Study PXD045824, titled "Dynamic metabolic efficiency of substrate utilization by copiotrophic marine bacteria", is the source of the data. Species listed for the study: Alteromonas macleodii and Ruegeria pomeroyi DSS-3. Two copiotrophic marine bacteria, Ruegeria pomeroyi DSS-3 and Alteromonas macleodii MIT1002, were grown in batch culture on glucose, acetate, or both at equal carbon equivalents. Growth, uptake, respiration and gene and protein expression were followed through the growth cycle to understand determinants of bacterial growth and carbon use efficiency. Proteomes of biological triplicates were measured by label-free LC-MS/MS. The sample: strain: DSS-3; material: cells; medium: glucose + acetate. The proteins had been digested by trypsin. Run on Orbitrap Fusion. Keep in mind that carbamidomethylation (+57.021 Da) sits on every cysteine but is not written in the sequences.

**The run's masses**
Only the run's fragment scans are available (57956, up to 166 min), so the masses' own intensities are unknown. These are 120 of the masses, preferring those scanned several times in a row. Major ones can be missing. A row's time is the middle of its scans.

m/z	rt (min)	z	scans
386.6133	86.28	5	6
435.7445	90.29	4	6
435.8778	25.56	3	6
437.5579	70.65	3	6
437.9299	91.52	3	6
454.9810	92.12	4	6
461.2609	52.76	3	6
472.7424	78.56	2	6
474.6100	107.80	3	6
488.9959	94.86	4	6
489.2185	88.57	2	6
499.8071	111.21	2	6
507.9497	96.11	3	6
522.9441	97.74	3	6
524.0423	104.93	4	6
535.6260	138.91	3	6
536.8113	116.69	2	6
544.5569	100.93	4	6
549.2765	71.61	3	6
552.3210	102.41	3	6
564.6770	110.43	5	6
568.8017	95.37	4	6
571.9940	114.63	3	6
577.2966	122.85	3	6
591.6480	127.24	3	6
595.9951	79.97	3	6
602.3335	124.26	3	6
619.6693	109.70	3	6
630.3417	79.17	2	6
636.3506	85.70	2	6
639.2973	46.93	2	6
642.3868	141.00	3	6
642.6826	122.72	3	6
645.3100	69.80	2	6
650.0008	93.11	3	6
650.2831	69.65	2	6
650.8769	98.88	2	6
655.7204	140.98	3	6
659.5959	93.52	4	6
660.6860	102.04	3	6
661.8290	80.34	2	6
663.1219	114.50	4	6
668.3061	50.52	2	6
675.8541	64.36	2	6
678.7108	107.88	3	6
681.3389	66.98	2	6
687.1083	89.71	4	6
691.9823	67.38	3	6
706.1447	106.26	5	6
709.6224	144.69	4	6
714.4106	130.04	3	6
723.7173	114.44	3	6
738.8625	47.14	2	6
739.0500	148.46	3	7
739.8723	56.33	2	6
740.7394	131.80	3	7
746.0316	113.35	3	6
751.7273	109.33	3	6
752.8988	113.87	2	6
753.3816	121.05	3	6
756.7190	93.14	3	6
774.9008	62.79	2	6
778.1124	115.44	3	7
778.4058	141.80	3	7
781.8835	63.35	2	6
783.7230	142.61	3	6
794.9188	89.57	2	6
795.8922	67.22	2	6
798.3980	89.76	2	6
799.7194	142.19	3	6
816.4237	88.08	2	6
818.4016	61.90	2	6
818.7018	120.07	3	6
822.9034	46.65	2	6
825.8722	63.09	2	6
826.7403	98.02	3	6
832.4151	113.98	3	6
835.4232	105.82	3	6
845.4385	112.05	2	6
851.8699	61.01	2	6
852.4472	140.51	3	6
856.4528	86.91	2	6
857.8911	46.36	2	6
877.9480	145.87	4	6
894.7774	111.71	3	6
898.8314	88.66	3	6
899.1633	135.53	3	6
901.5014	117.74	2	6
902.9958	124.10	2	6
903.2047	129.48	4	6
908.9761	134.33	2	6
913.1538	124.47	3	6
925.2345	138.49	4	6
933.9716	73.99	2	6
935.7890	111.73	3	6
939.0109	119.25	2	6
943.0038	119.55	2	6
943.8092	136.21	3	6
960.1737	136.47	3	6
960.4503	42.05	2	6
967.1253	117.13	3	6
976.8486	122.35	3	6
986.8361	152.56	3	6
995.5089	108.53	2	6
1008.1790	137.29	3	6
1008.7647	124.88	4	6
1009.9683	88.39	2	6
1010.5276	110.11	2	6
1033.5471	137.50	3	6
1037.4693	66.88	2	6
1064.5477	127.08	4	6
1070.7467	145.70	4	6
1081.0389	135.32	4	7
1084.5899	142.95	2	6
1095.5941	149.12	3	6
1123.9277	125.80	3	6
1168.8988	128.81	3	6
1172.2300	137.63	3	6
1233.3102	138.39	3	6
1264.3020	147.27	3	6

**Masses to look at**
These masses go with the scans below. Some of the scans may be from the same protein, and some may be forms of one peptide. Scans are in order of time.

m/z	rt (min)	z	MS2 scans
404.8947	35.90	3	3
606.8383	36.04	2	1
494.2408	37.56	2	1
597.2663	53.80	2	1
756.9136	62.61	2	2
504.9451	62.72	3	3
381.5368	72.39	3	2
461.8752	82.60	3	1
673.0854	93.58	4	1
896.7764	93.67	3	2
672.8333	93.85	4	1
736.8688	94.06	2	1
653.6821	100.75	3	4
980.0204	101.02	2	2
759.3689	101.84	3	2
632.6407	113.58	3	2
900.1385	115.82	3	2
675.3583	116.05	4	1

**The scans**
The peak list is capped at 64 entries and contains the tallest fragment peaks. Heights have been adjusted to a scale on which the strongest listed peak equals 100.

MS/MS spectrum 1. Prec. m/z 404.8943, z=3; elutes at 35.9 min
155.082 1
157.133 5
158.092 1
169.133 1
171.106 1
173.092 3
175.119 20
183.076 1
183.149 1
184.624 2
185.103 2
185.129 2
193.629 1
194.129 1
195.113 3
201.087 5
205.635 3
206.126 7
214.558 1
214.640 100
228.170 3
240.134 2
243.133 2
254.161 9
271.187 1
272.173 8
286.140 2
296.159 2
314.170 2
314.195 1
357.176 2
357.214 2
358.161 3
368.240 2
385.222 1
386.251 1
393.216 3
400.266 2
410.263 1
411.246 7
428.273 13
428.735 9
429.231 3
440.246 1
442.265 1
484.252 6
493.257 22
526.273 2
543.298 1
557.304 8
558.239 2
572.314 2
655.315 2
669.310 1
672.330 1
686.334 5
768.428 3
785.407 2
Call: VKEALEDPRR, probability 99%
Protein: Dihydrolipoyllysine-residue succinyltransferase component of 2-oxoglutarate dehydrogenase complex (sucB, Q5LXC8)
Peak identities:
157.133	int. AL-CO
158.092	y1-NH3
173.092	int. EA-CO
175.119	y1
183.076	int. EA-H2O
185.129	int. AL
201.087	int. EA
206.126	y3-NH3²⁺
214.640	y3²⁺
228.170	b2
243.133	int. LE
254.161	int. PR
296.159	int. EAL-H2O
314.170	int. EAL
314.195	y2-NH3
357.214	b3
358.161	int. LED
393.216	y6²⁺
410.263	y3-H2O
411.246	y3-NH3
428.273	y3
428.735	y7²⁺
442.265	int. KEAL
484.252	y8-H2O²⁺
493.257	y8²⁺
526.273	y4-NH3
543.298	y4
557.304	y9²⁺
655.315	y5-NH3
785.407	b7

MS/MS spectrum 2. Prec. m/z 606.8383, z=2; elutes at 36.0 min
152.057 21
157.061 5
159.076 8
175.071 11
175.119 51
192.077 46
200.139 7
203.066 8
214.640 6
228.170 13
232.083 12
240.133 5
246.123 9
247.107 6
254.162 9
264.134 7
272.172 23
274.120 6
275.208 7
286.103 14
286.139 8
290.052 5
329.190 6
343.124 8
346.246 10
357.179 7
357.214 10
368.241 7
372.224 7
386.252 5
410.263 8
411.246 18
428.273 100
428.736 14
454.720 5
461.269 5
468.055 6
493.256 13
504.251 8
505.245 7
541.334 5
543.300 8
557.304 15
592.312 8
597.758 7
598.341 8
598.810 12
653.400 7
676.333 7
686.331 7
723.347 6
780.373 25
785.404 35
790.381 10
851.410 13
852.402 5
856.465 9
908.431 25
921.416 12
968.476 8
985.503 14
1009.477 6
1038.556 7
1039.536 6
Same neutral mass as scan 1, at another charge and at about the same time. The peaks in common include that scan's b3, b7, y1, y3, y4, y7²⁺, y8²⁺ and y9²⁺.
Call: VKEALEDPRR, probability 99%
Protein: Dihydrolipoyllysine-residue succinyltransferase component of 2-oxoglutarate dehydrogenase complex (sucB, Q5LXC8)
Peak identities:
175.119	y1
228.170	b2
254.162	int. PR
357.214	b3
410.263	y3-H2O
411.246	y3-NH3
428.273	y3
428.736	y7²⁺
493.256	y8²⁺
541.334	b5
543.300	y4
557.304	y9²⁺
785.404	b7
856.465	y7
968.476	y8-NH3
985.503	y8
1038.556	b9

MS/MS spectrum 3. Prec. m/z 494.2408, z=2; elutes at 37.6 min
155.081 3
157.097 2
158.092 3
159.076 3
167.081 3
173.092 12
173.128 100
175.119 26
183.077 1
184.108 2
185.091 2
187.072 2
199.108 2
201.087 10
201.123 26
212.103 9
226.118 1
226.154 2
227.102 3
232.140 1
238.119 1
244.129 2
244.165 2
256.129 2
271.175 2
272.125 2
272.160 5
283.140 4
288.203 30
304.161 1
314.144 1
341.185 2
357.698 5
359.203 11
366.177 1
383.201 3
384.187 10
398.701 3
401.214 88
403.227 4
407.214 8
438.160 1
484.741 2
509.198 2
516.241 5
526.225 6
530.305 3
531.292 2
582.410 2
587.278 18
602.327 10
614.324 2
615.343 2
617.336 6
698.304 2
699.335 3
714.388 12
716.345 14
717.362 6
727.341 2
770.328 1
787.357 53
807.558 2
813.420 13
Call: SIAEADPER, probability 99%
Protein: Aldose 1-epimerase (galM, Q5LV45)
Peak identities:
158.092	y1-NH3
159.076	int. AD-CO
173.092	int. AE-CO
173.128	a2
175.119	y1
183.077	int. AE-H2O
187.072	int. AD
199.108	int. PE-CO
201.087	int. AE
201.123	b2
227.102	int. PE
244.165	a3
272.125	int. AEA
272.160	b3
304.161	y2
383.201	y3-H2O
384.187	y3-NH3
401.214	y3
516.241	y4
698.304	y6-H2O
770.328	y7-NH3
787.357	y7

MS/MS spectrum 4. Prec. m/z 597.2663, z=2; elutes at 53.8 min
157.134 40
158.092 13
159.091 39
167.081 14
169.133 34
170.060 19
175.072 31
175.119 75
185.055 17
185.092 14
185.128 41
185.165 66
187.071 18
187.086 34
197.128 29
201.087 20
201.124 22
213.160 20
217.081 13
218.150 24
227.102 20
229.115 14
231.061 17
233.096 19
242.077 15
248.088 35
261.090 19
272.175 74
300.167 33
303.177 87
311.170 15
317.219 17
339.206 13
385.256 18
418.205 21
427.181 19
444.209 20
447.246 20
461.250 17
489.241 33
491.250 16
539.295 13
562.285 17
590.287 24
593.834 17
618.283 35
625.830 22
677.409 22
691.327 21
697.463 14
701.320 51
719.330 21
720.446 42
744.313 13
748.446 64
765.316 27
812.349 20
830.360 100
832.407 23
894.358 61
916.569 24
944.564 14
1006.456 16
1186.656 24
Call: LWEM[Oxidation]EADGAR, probability 99%
Protein: Aldose 1-epimerase (galM, Q5LV45)
Peak identities:
158.092	y1-NH3
159.091	imm(W)
175.119	y1
272.175	a2
300.167	b2
303.177	y3
418.205	y4
489.241	y5
618.283	y6
701.320	y7-CH4SO
765.316	y7
830.360	y8-CH4SO
894.358	y8

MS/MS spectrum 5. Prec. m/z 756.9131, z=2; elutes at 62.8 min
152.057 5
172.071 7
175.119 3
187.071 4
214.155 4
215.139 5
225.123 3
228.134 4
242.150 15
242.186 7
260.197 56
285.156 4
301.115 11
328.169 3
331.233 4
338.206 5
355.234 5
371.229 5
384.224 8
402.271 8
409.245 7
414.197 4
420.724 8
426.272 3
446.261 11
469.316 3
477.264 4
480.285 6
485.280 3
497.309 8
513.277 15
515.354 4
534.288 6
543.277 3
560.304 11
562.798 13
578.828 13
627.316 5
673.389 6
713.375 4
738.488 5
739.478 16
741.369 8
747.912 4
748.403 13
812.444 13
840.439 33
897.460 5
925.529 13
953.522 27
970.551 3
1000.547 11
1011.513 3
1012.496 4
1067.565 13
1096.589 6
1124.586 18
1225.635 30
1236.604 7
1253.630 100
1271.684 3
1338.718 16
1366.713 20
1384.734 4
Call: IQDRPMVINGEIK, probability 99%
Protein: Dihydrolipoyllysine-residue succinyltransferase component of 2-oxoglutarate dehydrogenase complex (sucB, Q5LXC8)
Peak identities:
172.071	int. NG
187.071	int. GE
214.155	a2
225.123	b2-NH3
228.134	int. IN
242.150	b2
242.186	y2-H2O
260.197	y2
285.156	int. ING
301.115	int. NGE
328.169	int. PMV
371.229	y3-H2O
384.224	int. VING
414.197	int. INGE
420.724	b7²⁺
446.261	y4
477.264	b8²⁺
485.280	a4
513.277	b4
534.288	b9²⁺
543.277	y5-NH3
560.304	y5
562.798	b10²⁺
578.828	y10²⁺
627.316	b11²⁺
673.389	y6
713.375	a6
741.369	b6
747.912	prec-H2O²⁺
748.403	prec-NH3²⁺
812.444	a7
840.439	b7
925.529	a8
953.522	b8
1000.547	y9
1067.565	b9
1096.589	a10
1124.586	b10
1225.635	a11
1236.604	b11-NH3
1253.630	b11
1271.684	y11
1338.718	a12
1366.713	b12

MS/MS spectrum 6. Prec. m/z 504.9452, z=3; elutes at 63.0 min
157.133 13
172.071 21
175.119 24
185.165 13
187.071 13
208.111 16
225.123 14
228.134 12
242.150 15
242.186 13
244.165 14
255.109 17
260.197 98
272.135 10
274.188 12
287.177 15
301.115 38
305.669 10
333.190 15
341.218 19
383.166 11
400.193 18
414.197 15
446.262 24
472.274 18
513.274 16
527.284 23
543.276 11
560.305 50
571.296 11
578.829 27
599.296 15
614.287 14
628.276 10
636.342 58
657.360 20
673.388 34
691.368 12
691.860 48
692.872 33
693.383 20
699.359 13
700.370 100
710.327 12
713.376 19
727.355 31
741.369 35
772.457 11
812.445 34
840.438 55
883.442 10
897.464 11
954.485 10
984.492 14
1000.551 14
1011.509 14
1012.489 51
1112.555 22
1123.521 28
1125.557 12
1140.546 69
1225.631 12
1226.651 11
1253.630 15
The same neutral mass as scan 5, at another charge and at about the same time. Shared peaks include that scan's b7, b11, y2, y4, y5, y6, y9 and y10²⁺.
Call: IQDRPMVINGEIK, probability 99%
Protein: Dihydrolipoyllysine-residue succinyltransferase component of 2-oxoglutarate dehydrogenase complex (sucB, Q5LXC8)
Peak identities:
172.071	int. NG
187.071	int. GE
225.123	b2-NH3
228.134	int. IN
242.150	b2
242.186	y2-H2O
260.197	y2
272.135	int. DR
301.115	int. NGE
305.669	b5²⁺
400.193	int. QDR
414.197	int. INGE
446.262	y4
513.274	b4
543.276	y5-NH3
560.305	y5
578.829	y10²⁺
636.342	y11²⁺
673.388	y6
691.368	y12-H2O²⁺
691.860	y12-NH3²⁺
700.370	y12²⁺
713.376	a6
741.369	b6
772.457	y7
812.445	a7
840.438	b7
1000.551	y9
1225.631	a11
1253.630	b11

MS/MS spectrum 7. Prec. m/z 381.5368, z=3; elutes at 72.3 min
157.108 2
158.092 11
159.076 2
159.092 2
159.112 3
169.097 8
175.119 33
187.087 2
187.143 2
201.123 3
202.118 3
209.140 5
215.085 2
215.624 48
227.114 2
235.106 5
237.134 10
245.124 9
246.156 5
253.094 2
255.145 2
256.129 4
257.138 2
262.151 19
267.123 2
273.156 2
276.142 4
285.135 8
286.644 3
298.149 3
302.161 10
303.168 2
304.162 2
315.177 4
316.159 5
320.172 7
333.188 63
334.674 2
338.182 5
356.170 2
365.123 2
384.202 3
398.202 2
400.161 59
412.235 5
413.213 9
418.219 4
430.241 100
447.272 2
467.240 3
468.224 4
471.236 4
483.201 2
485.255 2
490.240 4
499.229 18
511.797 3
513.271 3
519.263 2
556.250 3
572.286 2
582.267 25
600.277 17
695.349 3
Call: DFHVTLPASR, probability 99%
Protein: Aldose 1-epimerase (galM, Q5LV45)
Peak identities:
157.108	y1-H2O
158.092	y1-NH3
159.076	int. AS
169.097	int. PA
175.119	y1
201.123	int. VT
209.140	int. HV-CO
215.624	y4²⁺
235.106	a2
237.134	int. HV
245.124	y2-NH3
256.129	int. PAS
257.138	int. FH-CO
262.151	y2
285.135	int. FH
315.177	y3-H2O
316.159	y3-NH3
320.172	int. HVT-H2O
333.188	y3
338.182	int. HVT
384.202	int. FHV
400.161	b3
413.213	y4-NH3
430.241	y4
471.236	a4
499.229	b4
572.286	a5
582.267	b5-H2O
600.277	b5
695.349	b6-H2O

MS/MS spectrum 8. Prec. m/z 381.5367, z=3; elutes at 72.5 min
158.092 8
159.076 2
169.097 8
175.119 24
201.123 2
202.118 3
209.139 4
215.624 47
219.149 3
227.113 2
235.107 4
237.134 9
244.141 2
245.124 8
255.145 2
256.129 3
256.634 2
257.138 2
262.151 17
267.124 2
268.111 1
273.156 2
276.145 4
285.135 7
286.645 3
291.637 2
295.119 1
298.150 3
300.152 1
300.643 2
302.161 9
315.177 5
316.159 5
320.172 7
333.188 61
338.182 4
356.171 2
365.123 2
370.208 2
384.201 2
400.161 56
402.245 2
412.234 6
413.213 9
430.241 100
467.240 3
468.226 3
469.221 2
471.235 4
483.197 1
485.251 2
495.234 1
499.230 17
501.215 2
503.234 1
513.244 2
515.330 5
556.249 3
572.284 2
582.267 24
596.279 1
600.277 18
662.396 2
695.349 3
The same precursor as scan 7 and at about the same time. The peaks in common include scan 7's b3, b4, b5, y1, y2, y3, y4 and y4²⁺.
Call: DFHVTLPASR, probability 99%
Protein: Aldose 1-epimerase (galM, Q5LV45)
Peak identities:
158.092	y1-NH3
159.076	int. AS
169.097	int. PA
175.119	y1
201.123	int. VT
209.139	int. HV-CO
215.624	y4²⁺
235.107	a2
237.134	int. HV
244.141	y2-H2O
245.124	y2-NH3
256.129	int. PAS
257.138	int. FH-CO
262.151	y2
285.135	int. FH
291.637	b5-H2O²⁺
300.643	b5²⁺
315.177	y3-H2O
316.159	y3-NH3
320.172	int. HVT-H2O
333.188	y3
338.182	int. HVT
384.201	int. FHV
400.161	b3
412.234	y4-H2O
413.213	y4-NH3
430.241	y4
471.235	a4
485.251	int. FHVT
499.230	b4
572.284	a5
582.267	b5-H2O
600.277	b5
695.349	b6-H2O

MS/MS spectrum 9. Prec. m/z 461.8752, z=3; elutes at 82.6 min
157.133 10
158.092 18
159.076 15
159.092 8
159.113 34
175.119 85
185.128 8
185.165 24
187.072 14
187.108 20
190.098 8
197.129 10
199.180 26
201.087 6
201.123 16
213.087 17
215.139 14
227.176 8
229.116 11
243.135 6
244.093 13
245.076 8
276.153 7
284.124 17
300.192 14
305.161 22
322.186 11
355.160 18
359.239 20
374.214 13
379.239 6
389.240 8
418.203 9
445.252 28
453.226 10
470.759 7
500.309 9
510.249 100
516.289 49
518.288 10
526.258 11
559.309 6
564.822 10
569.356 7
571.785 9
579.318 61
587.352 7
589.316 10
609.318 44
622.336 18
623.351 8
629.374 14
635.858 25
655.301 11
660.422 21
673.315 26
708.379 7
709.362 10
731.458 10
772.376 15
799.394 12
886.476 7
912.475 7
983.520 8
Call: DADQMSFAEIEK, probability 90%
Protein: Dihydrolipoyllysine-residue succinyltransferase component of 2-oxoglutarate dehydrogenase complex (sucB, Q5LXC8)
Peak identities:
159.076	a2
187.072	b2
276.153	y2
389.240	y3
518.288	y4
589.316	y5
Looks chimeric with: SVLVPDAAIAAAQR, 3+, precursor 461.27. Ions: y1 175.119, b2 187.108, b3 300.192, y3 374.214, y4 445.252, y5 516.289, y6 629.374, y9 886.476

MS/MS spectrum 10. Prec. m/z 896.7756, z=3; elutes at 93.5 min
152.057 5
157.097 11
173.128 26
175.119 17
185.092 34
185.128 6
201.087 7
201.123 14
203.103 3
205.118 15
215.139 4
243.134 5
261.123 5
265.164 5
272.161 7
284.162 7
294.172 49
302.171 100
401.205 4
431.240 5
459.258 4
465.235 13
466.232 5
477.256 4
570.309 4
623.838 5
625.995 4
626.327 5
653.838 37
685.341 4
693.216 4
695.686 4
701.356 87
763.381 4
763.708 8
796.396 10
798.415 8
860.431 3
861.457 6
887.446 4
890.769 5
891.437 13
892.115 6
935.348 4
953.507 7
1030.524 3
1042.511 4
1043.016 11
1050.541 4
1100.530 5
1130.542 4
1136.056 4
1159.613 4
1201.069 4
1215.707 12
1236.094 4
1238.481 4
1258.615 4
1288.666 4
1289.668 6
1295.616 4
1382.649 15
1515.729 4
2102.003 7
Against scan 3, this peptide measures about 1700.84 Da heavier. Shared peaks include that scan's b2, b3 and y1.
Call: SIAEADPERQGLDMNFVLDRGQAR, probability 90%
Protein: Aldose 1-epimerase (galM, Q5LV45)
Peak identities:
173.128	a2
175.119	y1
201.123	b2
272.161	b3
294.172	y5²⁺
401.205	b4
431.240	y4
570.309	y5-NH3
653.838	y11²⁺
685.341	y6-NH3
796.396	y14²⁺
798.415	y7-NH3
860.431	y15²⁺
890.769	prec-H2O³⁺
1043.016	y18-NH3²⁺
1100.530	y19-NH3²⁺
1136.056	y20-NH3²⁺
1236.094	y22-NH3²⁺
1288.666	y11-H2O
1382.649	b13
2102.003	b19

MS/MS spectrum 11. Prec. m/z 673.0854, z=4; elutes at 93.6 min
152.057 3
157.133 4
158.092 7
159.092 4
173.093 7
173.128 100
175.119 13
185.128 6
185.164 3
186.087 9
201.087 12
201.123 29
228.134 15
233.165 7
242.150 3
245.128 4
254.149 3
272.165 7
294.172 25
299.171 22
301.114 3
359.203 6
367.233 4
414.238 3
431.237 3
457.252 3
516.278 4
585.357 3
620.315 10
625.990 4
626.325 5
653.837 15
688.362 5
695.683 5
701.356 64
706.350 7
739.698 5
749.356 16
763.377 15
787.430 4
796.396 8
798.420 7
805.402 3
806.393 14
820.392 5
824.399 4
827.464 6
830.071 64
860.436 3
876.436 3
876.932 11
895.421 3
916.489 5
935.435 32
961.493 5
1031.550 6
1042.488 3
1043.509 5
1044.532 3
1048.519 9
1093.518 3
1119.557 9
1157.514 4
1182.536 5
Call: SIAEADPERQGLDMNFVLDRGQAR picked at isotope +1, probability 99%
Protein: Aldose 1-epimerase (galM, Q5LV45)
Peak identities:
157.133	int. IA-CO
158.092	y1-NH3
173.093	int. AE-CO
173.128	a2
175.119	y1
185.128	int. IA
186.087	int. QG
201.087	int. AE
201.123	b2
254.149	b3-H2O
294.172	y5²⁺
299.171	int. QGL
431.237	y4
625.990	y16³⁺
626.325	y16³⁺ M+1
653.837	y11²⁺
701.356	y18³⁺
739.698	y19³⁺
763.377	y20³⁺
796.396	y14²⁺
798.420	y7-NH3
806.393	y21³⁺
830.071	y22³⁺
860.436	y15²⁺
1042.488	b19-H2O²⁺

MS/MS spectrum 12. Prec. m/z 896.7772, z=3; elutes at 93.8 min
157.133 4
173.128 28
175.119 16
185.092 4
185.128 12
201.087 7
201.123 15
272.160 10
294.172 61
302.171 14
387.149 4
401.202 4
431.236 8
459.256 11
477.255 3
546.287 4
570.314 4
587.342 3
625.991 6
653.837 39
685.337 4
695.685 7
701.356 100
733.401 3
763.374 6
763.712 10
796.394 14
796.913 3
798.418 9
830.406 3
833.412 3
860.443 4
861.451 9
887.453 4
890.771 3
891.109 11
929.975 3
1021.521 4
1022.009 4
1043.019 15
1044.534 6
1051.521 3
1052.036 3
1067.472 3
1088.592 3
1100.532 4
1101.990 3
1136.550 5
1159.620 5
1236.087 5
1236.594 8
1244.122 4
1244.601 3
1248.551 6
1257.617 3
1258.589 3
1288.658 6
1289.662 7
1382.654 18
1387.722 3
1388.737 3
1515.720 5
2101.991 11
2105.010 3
The same precursor as scan 10 and at about the same time. The peaks in common include that scan's b13, b19, y1, y4, y5²⁺, y11²⁺, y14²⁺ and y15²⁺.
Call: SIAEADPERQGLDMNFVLDRGQAR, probability 90%
Protein: Aldose 1-epimerase (galM, Q5LV45)
Peak identities:
157.133	int. IA-CO
173.128	a2
175.119	y1
185.128	int. IA
201.087	int. AE
201.123	b2
272.160	b3
294.172	y5²⁺
387.149	int. AEAD
401.202	b4
431.236	y4
570.314	y5-NH3
587.342	y5
653.837	y11²⁺
685.337	y6-NH3
796.394	y14²⁺
798.418	y7-NH3
860.443	y15²⁺
890.771	prec-H2O³⁺
891.109	prec-NH3³⁺
929.975	y16-NH3²⁺
1043.019	y18-NH3²⁺
1051.521	y18²⁺
1100.532	y19-NH3²⁺
1236.087	y22-NH3²⁺
1236.594	y22-NH3²⁺ M+1
1244.601	y22²⁺
1257.617	b23²⁺
1288.658	y11-H2O
1289.662	y11-H2O M+1
1382.654	b13
2101.991	b19

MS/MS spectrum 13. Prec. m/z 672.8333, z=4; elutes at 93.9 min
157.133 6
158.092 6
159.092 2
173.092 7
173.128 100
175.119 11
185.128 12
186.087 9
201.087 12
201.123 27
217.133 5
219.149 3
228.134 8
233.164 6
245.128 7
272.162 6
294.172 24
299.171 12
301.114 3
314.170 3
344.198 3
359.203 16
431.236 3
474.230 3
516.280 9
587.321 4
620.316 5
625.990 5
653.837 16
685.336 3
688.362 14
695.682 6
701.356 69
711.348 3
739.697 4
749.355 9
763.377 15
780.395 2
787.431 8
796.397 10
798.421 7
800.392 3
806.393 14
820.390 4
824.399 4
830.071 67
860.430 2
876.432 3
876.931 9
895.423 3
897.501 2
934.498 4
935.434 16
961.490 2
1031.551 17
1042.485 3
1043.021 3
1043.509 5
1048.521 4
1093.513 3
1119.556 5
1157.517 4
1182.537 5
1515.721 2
The same neutral mass as scan 10, at another charge and at about the same time. Shared peaks include scan 10's b2, b3, y1, y4, y5²⁺, y11²⁺, y14²⁺ and y15²⁺.
Call: SIAEADPERQGLDMNFVLDRGQAR, probability 99%
Protein: Aldose 1-epimerase (galM, Q5LV45)
Peak identities:
157.133	int. IA-CO
158.092	y1-NH3
173.092	int. AE-CO
173.128	a2
175.119	y1
185.128	int. IA
186.087	int. QG
201.087	int. AE
201.123	b2
272.162	b3
294.172	y5²⁺
299.171	int. QGL
314.170	int. IAE
431.236	y4
625.990	y16³⁺
653.837	y11²⁺
685.336	y6-NH3
701.356	y18³⁺
711.348	y12²⁺
739.697	y19³⁺
763.377	y20³⁺
796.397	y14²⁺
798.421	y7-NH3
806.393	y21³⁺
830.071	y22³⁺
860.430	y15²⁺
1042.485	b19-H2O²⁺
1043.021	y18-NH3²⁺

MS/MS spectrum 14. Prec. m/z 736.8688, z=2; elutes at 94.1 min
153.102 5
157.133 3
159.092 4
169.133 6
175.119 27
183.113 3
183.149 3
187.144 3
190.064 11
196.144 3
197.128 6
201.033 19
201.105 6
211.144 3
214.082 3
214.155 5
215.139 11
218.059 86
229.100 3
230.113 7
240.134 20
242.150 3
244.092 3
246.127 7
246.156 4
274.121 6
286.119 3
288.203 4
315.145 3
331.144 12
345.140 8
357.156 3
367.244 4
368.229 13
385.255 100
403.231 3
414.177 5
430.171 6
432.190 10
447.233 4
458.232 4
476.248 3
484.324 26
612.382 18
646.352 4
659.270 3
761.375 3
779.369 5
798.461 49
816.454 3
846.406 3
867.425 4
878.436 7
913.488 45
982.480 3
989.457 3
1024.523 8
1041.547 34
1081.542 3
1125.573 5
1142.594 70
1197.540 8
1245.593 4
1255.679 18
Call: GCITQDWQVPLR, probability 99%
Protein: Aldose 1-epimerase (galM, Q5LV45)
Peak identities:
159.092	imm(W)
169.133	int. VP-CO
175.119	y1
183.149	int. PL-CO
187.144	int. IT-CO
190.064	a2
197.128	int. VP
211.144	int. PL
215.139	int. IT
218.059	b2
230.113	int. TQ
244.092	int. QD
246.127	int. CI-CO
274.121	int. CI
288.203	y2
315.145	int. WQ
331.144	b3
345.140	int. TQD
367.244	y3-H2O
368.229	y3-NH3
385.255	y3
414.177	b4-H2O
430.171	int. QDW
432.190	b4
484.324	y4
612.382	y5
798.461	y6
913.488	y7
1024.523	y8-NH3
1041.547	y8
1125.573	y9-NH3
1142.594	y9
1255.679	y10

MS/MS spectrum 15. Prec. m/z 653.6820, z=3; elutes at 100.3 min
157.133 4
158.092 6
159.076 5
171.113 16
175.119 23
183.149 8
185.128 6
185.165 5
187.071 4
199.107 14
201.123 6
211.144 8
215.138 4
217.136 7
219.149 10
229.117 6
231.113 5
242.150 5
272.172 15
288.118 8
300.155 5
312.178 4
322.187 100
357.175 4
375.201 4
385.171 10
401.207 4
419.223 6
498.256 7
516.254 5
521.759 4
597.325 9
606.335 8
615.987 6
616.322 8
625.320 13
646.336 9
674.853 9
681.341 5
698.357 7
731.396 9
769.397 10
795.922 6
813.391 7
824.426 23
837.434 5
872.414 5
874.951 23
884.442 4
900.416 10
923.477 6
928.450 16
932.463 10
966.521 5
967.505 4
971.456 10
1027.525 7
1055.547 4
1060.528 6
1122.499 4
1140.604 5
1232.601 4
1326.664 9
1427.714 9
Call: IPTGEIVPVTDRPFDFR, probability 99%
Protein: Aldose 1-epimerase (galM, Q5LV45)
Peak identities:
158.092	y1-NH3
159.076	int. TG
171.113	int. PT-CO
175.119	y1
183.149	a2
187.071	int. GE
199.107	int. PT
201.123	int. VT
211.144	b2
288.118	int. TGE
300.155	int. GEI
322.187	y2
385.171	int. PTGE
419.223	y6²⁺
498.256	b5
516.254	int. DRPF
597.325	int. PTGEIV
615.987	y16³⁺
616.322	y16³⁺ M+1
625.320	y10²⁺
674.853	y11²⁺
681.341	y5
731.396	y12²⁺
795.922	y13²⁺
824.426	y14²⁺
837.434	y6
874.951	y15²⁺
923.477	y16²⁺
1232.601	y10-NH3

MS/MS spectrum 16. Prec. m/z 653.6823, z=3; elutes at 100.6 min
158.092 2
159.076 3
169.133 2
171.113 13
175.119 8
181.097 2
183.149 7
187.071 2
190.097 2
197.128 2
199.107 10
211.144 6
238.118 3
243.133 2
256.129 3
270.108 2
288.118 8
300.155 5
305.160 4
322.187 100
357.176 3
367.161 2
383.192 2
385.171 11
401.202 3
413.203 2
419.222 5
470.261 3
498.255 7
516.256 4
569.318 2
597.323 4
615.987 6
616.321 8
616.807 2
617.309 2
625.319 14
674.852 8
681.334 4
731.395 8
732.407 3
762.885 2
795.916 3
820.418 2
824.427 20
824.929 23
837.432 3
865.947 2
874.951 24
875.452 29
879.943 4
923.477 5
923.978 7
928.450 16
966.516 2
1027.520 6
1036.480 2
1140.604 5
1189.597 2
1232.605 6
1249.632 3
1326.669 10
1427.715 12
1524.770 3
The same precursor as scan 15 and at about the same time. Recurring here: scan 15's y10²⁺, y11²⁺, y12²⁺, y13²⁺, y14²⁺, y15²⁺, y16²⁺ and y16³⁺.
Call: IPTGEIVPVTDRPFDFR, probability 99%
Protein: Aldose 1-epimerase (galM, Q5LV45)
Peak identities:
158.092	y1-NH3
159.076	int. TG
169.133	int. VP-CO
171.113	int. PT-CO
175.119	y1
181.097	int. PT-H2O
183.149	a2
187.071	int. GE
197.128	int. VP
199.107	int. PT
211.144	b2
238.118	int. PTG-H2O
243.133	int. EI
256.129	int. PTG
270.108	int. TGE-H2O
288.118	int. TGE
300.155	int. GEI
305.160	y2-NH3
322.187	y2
385.171	int. PTGE
401.202	int. TGEI
413.203	int. PVTD
419.222	y6²⁺
470.261	a5
498.255	b5
516.256	int. DRPF
597.323	int. PTGEIV
615.987	y16³⁺
616.321	y16³⁺ M+1
616.807	y10-NH3²⁺
617.309	y10-NH3²⁺ M+1
625.319	y10²⁺
674.852	y11²⁺
681.334	y5
731.395	y12²⁺
795.916	y13²⁺
824.427	y14²⁺
824.929	y14²⁺ M+1
837.432	y6
865.947	y15-H2O²⁺
874.951	y15²⁺
875.452	y15²⁺ M+1
923.477	y16²⁺
923.978	y16²⁺ M+1
1036.480	y8-NH3
1232.605	y10-NH3
1249.632	y10

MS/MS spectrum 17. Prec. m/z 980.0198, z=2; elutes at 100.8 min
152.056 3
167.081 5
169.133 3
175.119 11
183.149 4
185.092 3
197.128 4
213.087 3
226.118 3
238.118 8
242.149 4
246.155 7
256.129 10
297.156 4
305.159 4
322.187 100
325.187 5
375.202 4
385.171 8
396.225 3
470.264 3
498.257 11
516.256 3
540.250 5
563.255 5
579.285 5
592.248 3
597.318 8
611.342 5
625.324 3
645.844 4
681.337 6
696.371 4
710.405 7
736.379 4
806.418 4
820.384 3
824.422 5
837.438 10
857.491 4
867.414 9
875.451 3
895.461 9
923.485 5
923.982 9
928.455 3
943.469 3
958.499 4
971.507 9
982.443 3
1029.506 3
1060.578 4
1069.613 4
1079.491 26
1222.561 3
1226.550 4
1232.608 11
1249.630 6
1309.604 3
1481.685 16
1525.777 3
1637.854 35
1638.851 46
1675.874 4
The same neutral mass as scan 16, at another charge and at about the same time. Recurring here: that scan's y1, y2, y5, y6, y10, y10²⁺, y14²⁺ and y16²⁺.
Call: IPTGEIVPVTDRPFDFR, probability 99%
Protein: Aldose 1-epimerase (galM, Q5LV45)
Peak identities:
169.133	int. VP-CO
175.119	y1
183.149	a2
197.128	int. VP
238.118	int. PTG-H2O
256.129	int. PTG
305.159	y2-NH3
322.187	y2
385.171	int. PTGE
470.264	a5
498.257	b5
516.256	int. DRPF
611.342	b6
625.324	y10²⁺
681.337	y5
710.405	b7
824.422	y14²⁺
837.438	y6
923.485	y16²⁺
923.982	y16²⁺ M+1
971.507	prec-NH3²⁺
1232.608	y10-NH3
1249.630	y10
1637.854	b15
1638.851	b15 M+1

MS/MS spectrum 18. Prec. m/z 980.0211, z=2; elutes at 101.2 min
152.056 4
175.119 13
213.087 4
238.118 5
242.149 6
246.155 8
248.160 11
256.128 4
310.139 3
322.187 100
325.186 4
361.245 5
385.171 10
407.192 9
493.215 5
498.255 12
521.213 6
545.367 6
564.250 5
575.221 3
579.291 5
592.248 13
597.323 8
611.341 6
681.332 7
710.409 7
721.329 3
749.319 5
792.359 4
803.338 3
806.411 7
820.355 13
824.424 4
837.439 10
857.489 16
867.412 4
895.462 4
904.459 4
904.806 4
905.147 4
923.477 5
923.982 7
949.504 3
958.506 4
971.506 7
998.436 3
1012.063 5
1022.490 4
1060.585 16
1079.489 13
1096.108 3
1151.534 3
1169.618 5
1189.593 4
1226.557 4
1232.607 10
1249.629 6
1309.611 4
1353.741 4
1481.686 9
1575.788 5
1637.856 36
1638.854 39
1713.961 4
The same neutral mass as scan 16, in a different charge state. Recurring here: that scan's b5, y1, y2, y5, y6, y10, y14²⁺ and y16²⁺.
Call: IPTGEIVPVTDRPFDFR, probability 99%
Protein: Aldose 1-epimerase (galM, Q5LV45)
Peak identities:
175.119	y1
238.118	int. PTG-H2O
256.128	int. PTG
322.187	y2
385.171	int. PTGE
498.255	b5
597.323	int. PTGEIV
611.341	b6
681.332	y5
710.409	b7
824.424	y14²⁺
837.439	y6
923.477	y16²⁺
923.982	y16²⁺ M+1
971.506	prec-NH3²⁺
1232.607	y10-NH3
1249.629	y10
1637.856	b15
1638.854	b15 M+1

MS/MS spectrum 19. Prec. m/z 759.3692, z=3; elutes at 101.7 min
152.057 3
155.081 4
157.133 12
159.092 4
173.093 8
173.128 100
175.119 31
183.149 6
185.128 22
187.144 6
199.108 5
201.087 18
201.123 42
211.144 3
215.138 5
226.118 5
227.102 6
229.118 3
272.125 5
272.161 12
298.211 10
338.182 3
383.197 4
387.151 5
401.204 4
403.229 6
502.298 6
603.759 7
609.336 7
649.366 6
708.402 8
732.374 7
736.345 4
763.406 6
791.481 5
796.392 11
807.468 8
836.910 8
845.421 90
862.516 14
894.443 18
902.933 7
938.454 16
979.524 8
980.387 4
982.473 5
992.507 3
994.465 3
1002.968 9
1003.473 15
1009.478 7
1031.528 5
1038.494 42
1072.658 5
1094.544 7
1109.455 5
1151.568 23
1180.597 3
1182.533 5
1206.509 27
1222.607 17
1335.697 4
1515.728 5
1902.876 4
Against scan 13, the neutral mass is about 412.22 Da lighter. The peaks in common include scan 13's b2, b3 and y1.
Call: SIAEADPERQGLDMNFVLDR, probability 99%
Protein: Aldose 1-epimerase (galM, Q5LV45)
Peak identities:
157.133	int. IA-CO
173.093	int. AE-CO
173.128	a2
175.119	y1
185.128	int. IA
199.108	int. PE-CO
201.087	int. AE
201.123	b2
227.102	int. PE
229.118	int. LD
272.125	int. AEA
272.161	b3
387.151	int. AEAD
401.204	b4
403.229	y3
502.298	y4
649.366	y5
732.374	y12²⁺
763.406	y6
836.910	y14-NH3²⁺
845.421	y14²⁺
894.443	y7
902.933	y15²⁺
938.454	y16²⁺
994.465	y17-NH3²⁺
1002.968	y17²⁺
1003.473	y17²⁺ M+1
1009.478	y8
1038.494	y18²⁺

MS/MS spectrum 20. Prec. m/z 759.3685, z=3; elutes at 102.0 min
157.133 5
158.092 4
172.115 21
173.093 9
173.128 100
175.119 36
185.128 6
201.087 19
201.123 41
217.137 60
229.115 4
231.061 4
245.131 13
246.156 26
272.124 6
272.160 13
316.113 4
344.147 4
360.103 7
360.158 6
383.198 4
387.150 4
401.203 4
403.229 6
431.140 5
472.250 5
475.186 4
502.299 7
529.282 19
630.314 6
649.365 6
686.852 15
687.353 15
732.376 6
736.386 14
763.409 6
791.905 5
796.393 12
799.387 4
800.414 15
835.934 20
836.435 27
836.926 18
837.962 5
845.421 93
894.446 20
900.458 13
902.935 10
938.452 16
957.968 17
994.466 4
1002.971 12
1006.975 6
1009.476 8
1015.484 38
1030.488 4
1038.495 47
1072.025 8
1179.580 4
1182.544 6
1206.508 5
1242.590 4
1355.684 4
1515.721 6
Same precursor as scan 19 and at about the same time. The peaks in common include scan 19's y7, y8, y12²⁺, y14²⁺, y15²⁺, y16²⁺, y17²⁺ and y18²⁺.
Call: SIAEADPERQGLDMNFVLDR, probability 99%
Protein: Aldose 1-epimerase (galM, Q5LV45)
Peak identities:
157.133	int. IA-CO
158.092	y1-NH3
173.093	int. AE-CO
173.128	a2
175.119	y1
185.128	int. IA
201.087	int. AE
201.123	b2
272.124	int. AEA
272.160	b3
316.113	int. EAD
360.158	int. LDM
387.150	int. AEAD
401.203	b4
403.229	y3
502.299	y4
649.365	y5
732.376	y12²⁺
763.409	y6
845.421	y14²⁺
894.446	y7
902.935	y15²⁺
938.452	y16²⁺
994.466	y17-NH3²⁺
1002.971	y17²⁺
1009.476	y8
1038.495	y18²⁺
1179.580	y10

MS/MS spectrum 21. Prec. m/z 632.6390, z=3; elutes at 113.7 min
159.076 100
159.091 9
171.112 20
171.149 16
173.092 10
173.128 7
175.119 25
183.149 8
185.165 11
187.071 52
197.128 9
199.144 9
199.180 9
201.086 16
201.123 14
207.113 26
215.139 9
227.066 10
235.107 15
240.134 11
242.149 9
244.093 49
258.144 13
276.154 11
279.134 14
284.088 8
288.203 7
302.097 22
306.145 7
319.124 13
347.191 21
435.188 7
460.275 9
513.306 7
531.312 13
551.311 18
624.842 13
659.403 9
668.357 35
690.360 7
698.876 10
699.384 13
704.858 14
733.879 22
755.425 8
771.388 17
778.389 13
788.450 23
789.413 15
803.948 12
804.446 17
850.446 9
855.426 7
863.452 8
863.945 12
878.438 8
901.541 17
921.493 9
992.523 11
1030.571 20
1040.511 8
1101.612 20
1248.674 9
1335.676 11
Compared with scan 9, this peptide measures about 512.29 Da heavier. The peaks in common include that scan's b2 and y2. Shifted by that mass: scan 9's y3 to 901.541 (y8 here), y4 to 1030.571 (y9 here), y5 to 1101.612 (y10 here).
Call: DADQMSFAEIEKAIAEK, probability 99%
Protein: Dihydrolipoyllysine-residue succinyltransferase component of 2-oxoglutarate dehydrogenase complex (sucB, Q5LXC8)
Peak identities:
159.076	a2
173.092	int. AE-CO
187.071	b2
201.086	int. AE
207.113	int. SF-CO
235.107	int. SF
244.093	int. DQ
258.144	y2-H2O
276.154	y2
284.088	b3-H2O
302.097	b3
306.145	int. SFA
347.191	y3
435.188	int. SFAE
460.275	y4
513.306	y5-H2O
531.312	y5
551.311	y10²⁺
624.842	y11²⁺
659.403	y6
668.357	y12²⁺
733.879	y13²⁺
788.450	y7
855.426	y15²⁺
901.541	y8
1030.571	y9
1101.612	y10
1248.674	y11

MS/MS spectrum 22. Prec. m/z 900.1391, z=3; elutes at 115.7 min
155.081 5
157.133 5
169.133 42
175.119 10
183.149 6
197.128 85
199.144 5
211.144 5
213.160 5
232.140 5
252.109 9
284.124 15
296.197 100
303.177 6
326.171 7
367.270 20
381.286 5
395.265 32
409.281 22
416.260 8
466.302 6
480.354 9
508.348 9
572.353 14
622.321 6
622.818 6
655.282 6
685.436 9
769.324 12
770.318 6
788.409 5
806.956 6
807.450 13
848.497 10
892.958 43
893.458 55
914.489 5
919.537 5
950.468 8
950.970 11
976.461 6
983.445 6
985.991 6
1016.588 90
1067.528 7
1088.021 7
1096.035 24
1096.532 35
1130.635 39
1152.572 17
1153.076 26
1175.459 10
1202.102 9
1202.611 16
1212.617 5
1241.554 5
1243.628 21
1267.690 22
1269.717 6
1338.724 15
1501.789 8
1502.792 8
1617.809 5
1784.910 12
Call: VPVVLGYADPADYAHNPAYLGVIAGR, probability 99%
Protein: Aldose 1-epimerase (galM, Q5LV45)
Peak identities:
169.133	a2
175.119	y1
197.128	b2
199.144	int. VV
213.160	int. VL
232.140	y2
252.109	int. HN
284.124	int. ADP
296.197	b3
303.177	y3
367.270	a4
395.265	b4
409.281	int. PVVL
416.260	y4
466.302	int. PVVLG
480.354	a5
508.348	b5
572.353	y6
655.282	int. PADYAH
685.436	y7
848.497	y8
892.958	y17²⁺
893.458	y17²⁺ M+1
914.489	b9
919.537	y9
950.468	y18²⁺
950.970	y18²⁺ M+1
985.991	y19²⁺
1016.588	y10
1067.528	y20²⁺
1096.035	y21²⁺
1096.532	y21²⁺ M+1
1130.635	y11
1152.572	y22²⁺
1153.076	y22²⁺ M+1
1202.102	y23²⁺
1202.611	y23²⁺ M+1
1267.690	y12
1338.724	y13
1501.789	y14
1502.792	y14 M+1
1784.910	y17

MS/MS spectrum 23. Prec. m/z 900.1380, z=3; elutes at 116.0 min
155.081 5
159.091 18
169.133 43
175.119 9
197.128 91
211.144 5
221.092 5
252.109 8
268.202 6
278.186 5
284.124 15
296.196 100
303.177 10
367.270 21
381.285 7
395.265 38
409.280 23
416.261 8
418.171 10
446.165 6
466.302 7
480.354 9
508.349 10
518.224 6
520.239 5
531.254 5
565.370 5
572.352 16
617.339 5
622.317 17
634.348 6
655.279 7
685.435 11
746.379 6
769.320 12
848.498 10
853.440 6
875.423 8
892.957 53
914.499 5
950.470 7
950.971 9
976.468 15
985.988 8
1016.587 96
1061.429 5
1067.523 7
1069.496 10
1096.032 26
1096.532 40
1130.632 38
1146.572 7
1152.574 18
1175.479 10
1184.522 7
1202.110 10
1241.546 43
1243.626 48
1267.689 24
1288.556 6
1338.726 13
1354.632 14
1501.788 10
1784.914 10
The same precursor as scan 22 and at about the same time. Recurring here: that scan's y17, y17²⁺, y18²⁺, y19²⁺, y20²⁺, y21²⁺, y22²⁺ and y23²⁺.
Call: VPVVLGYADPADYAHNPAYLGVIAGR, probability 99%
Protein: Aldose 1-epimerase (galM, Q5LV45)
Peak identities:
169.133	a2
175.119	y1
197.128	b2
221.092	int. GY
252.109	int. HN
268.202	a3
278.186	b3-H2O
284.124	int. ADP
296.196	b3
303.177	y3
367.270	a4
395.265	b4
409.280	int. PVVL
416.261	y4
466.302	int. PVVLG
480.354	a5
508.349	b5
518.224	int. PADYA
565.370	b6
572.352	y6
634.348	y12²⁺
655.279	int. PADYAH
685.435	y7
848.498	y8
892.957	y17²⁺
914.499	b9
950.470	y18²⁺
950.971	y18²⁺ M+1
985.988	y19²⁺
1016.587	y10
1067.523	y20²⁺
1096.032	y21²⁺
1096.532	y21²⁺ M+1
1130.632	y11
1152.574	y22²⁺
1202.110	y23²⁺
1267.689	y12
1338.726	y13
1501.788	y14
1784.914	y17
Looks chimeric with: GSDWLGDTDAMEYLAR, 2+, precursor 900.40. Ions: b4 446.165, y9 1069.496, y10 1184.522, y11 1241.546, y12 1354.632

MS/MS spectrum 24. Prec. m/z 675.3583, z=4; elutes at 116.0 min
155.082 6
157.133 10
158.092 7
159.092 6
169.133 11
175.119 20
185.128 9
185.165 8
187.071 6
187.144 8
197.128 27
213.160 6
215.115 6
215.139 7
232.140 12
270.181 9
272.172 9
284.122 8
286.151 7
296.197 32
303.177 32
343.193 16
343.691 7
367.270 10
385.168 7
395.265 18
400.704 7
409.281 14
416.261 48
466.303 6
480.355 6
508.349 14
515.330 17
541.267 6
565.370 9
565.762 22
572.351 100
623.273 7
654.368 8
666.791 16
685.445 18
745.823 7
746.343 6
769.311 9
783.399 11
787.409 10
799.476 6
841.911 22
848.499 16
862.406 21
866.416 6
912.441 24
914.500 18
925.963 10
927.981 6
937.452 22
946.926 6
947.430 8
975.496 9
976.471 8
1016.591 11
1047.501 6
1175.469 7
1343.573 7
The same neutral mass as scan 22, at another charge and at about the same time. Shared peaks include scan 22's b9, y1, y2, y3, y4, y6, y8 and y10.
Call: VPVVLGYADPADYAHNPAYLGVIAGR, probability 99%
Protein: Aldose 1-epimerase (galM, Q5LV45)
Peak identities:
157.133	int. IA-CO
158.092	y1-NH3
169.133	a2
175.119	y1
185.128	int. IA
185.165	int. VL-CO
187.071	int. AD
197.128	b2
213.160	int. VL
215.115	y2-NH3
232.140	y2
270.181	int. VLG
284.122	int. ADP
286.151	y3-NH3
296.197	b3
303.177	y3
367.270	a4
395.265	b4
409.281	int. PVVL
416.261	y4
466.303	int. PVVLG
480.355	a5
508.349	b5
515.330	y5
565.370	b6
572.351	y6
799.476	b8
841.911	b16²⁺
848.499	y8
914.500	b9
925.963	b18²⁺
1016.591	y10

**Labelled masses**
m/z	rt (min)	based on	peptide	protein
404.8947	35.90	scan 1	VKEALEDPRR	sucB
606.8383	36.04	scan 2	VKEALEDPRR	sucB
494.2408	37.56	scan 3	SIAEADPER	galM
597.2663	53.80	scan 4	LWEM[Oxidation]EADGAR	galM
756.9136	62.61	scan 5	IQDRPMVINGEIK	sucB
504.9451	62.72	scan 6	IQDRPMVINGEIK	sucB
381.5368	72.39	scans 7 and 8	DFHVTLPASR	galM
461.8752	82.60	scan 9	DADQMSFAEIEK	sucB
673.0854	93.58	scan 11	SIAEADPERQGLDMNFVLDRGQAR picked at isotope +1	galM
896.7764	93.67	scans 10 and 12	SIAEADPERQGLDMNFVLDRGQAR	galM
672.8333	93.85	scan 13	SIAEADPERQGLDMNFVLDRGQAR	galM
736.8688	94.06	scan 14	GCITQDWQVPLR	galM
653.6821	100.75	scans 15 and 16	IPTGEIVPVTDRPFDFR	galM
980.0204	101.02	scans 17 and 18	IPTGEIVPVTDRPFDFR	galM
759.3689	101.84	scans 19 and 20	SIAEADPERQGLDMNFVLDR	galM
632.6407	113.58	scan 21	DADQMSFAEIEKAIAEK	sucB
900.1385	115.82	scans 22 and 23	VPVVLGYADPADYAHNPAYLGVIAGR	galM
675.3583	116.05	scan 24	VPVVLGYADPADYAHNPAYLGVIAGR	galM

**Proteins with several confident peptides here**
- Scans 1, 2, 5, 6, 9 and 21: 4 peptides of Dihydrolipoyllysine-residue succinyltransferase component of 2-oxoglutarate dehydrogenase complex (sucB, Q5LXC8). These scans cover residues 383-399, 448-460 and 488-497 of its 502 residues.
- Scans 3, 4, 7, 8, 10, 11, 12, 13, 14, 15, 16, 17, 18, 19, 20, 22, 23 and 24: 8 peptides of Aldose 1-epimerase (galM, Q5LV45). These scans cover residues 15-26, 30-55, 94-103, 166-175, 184-200 and 204-227 of its 311 residues.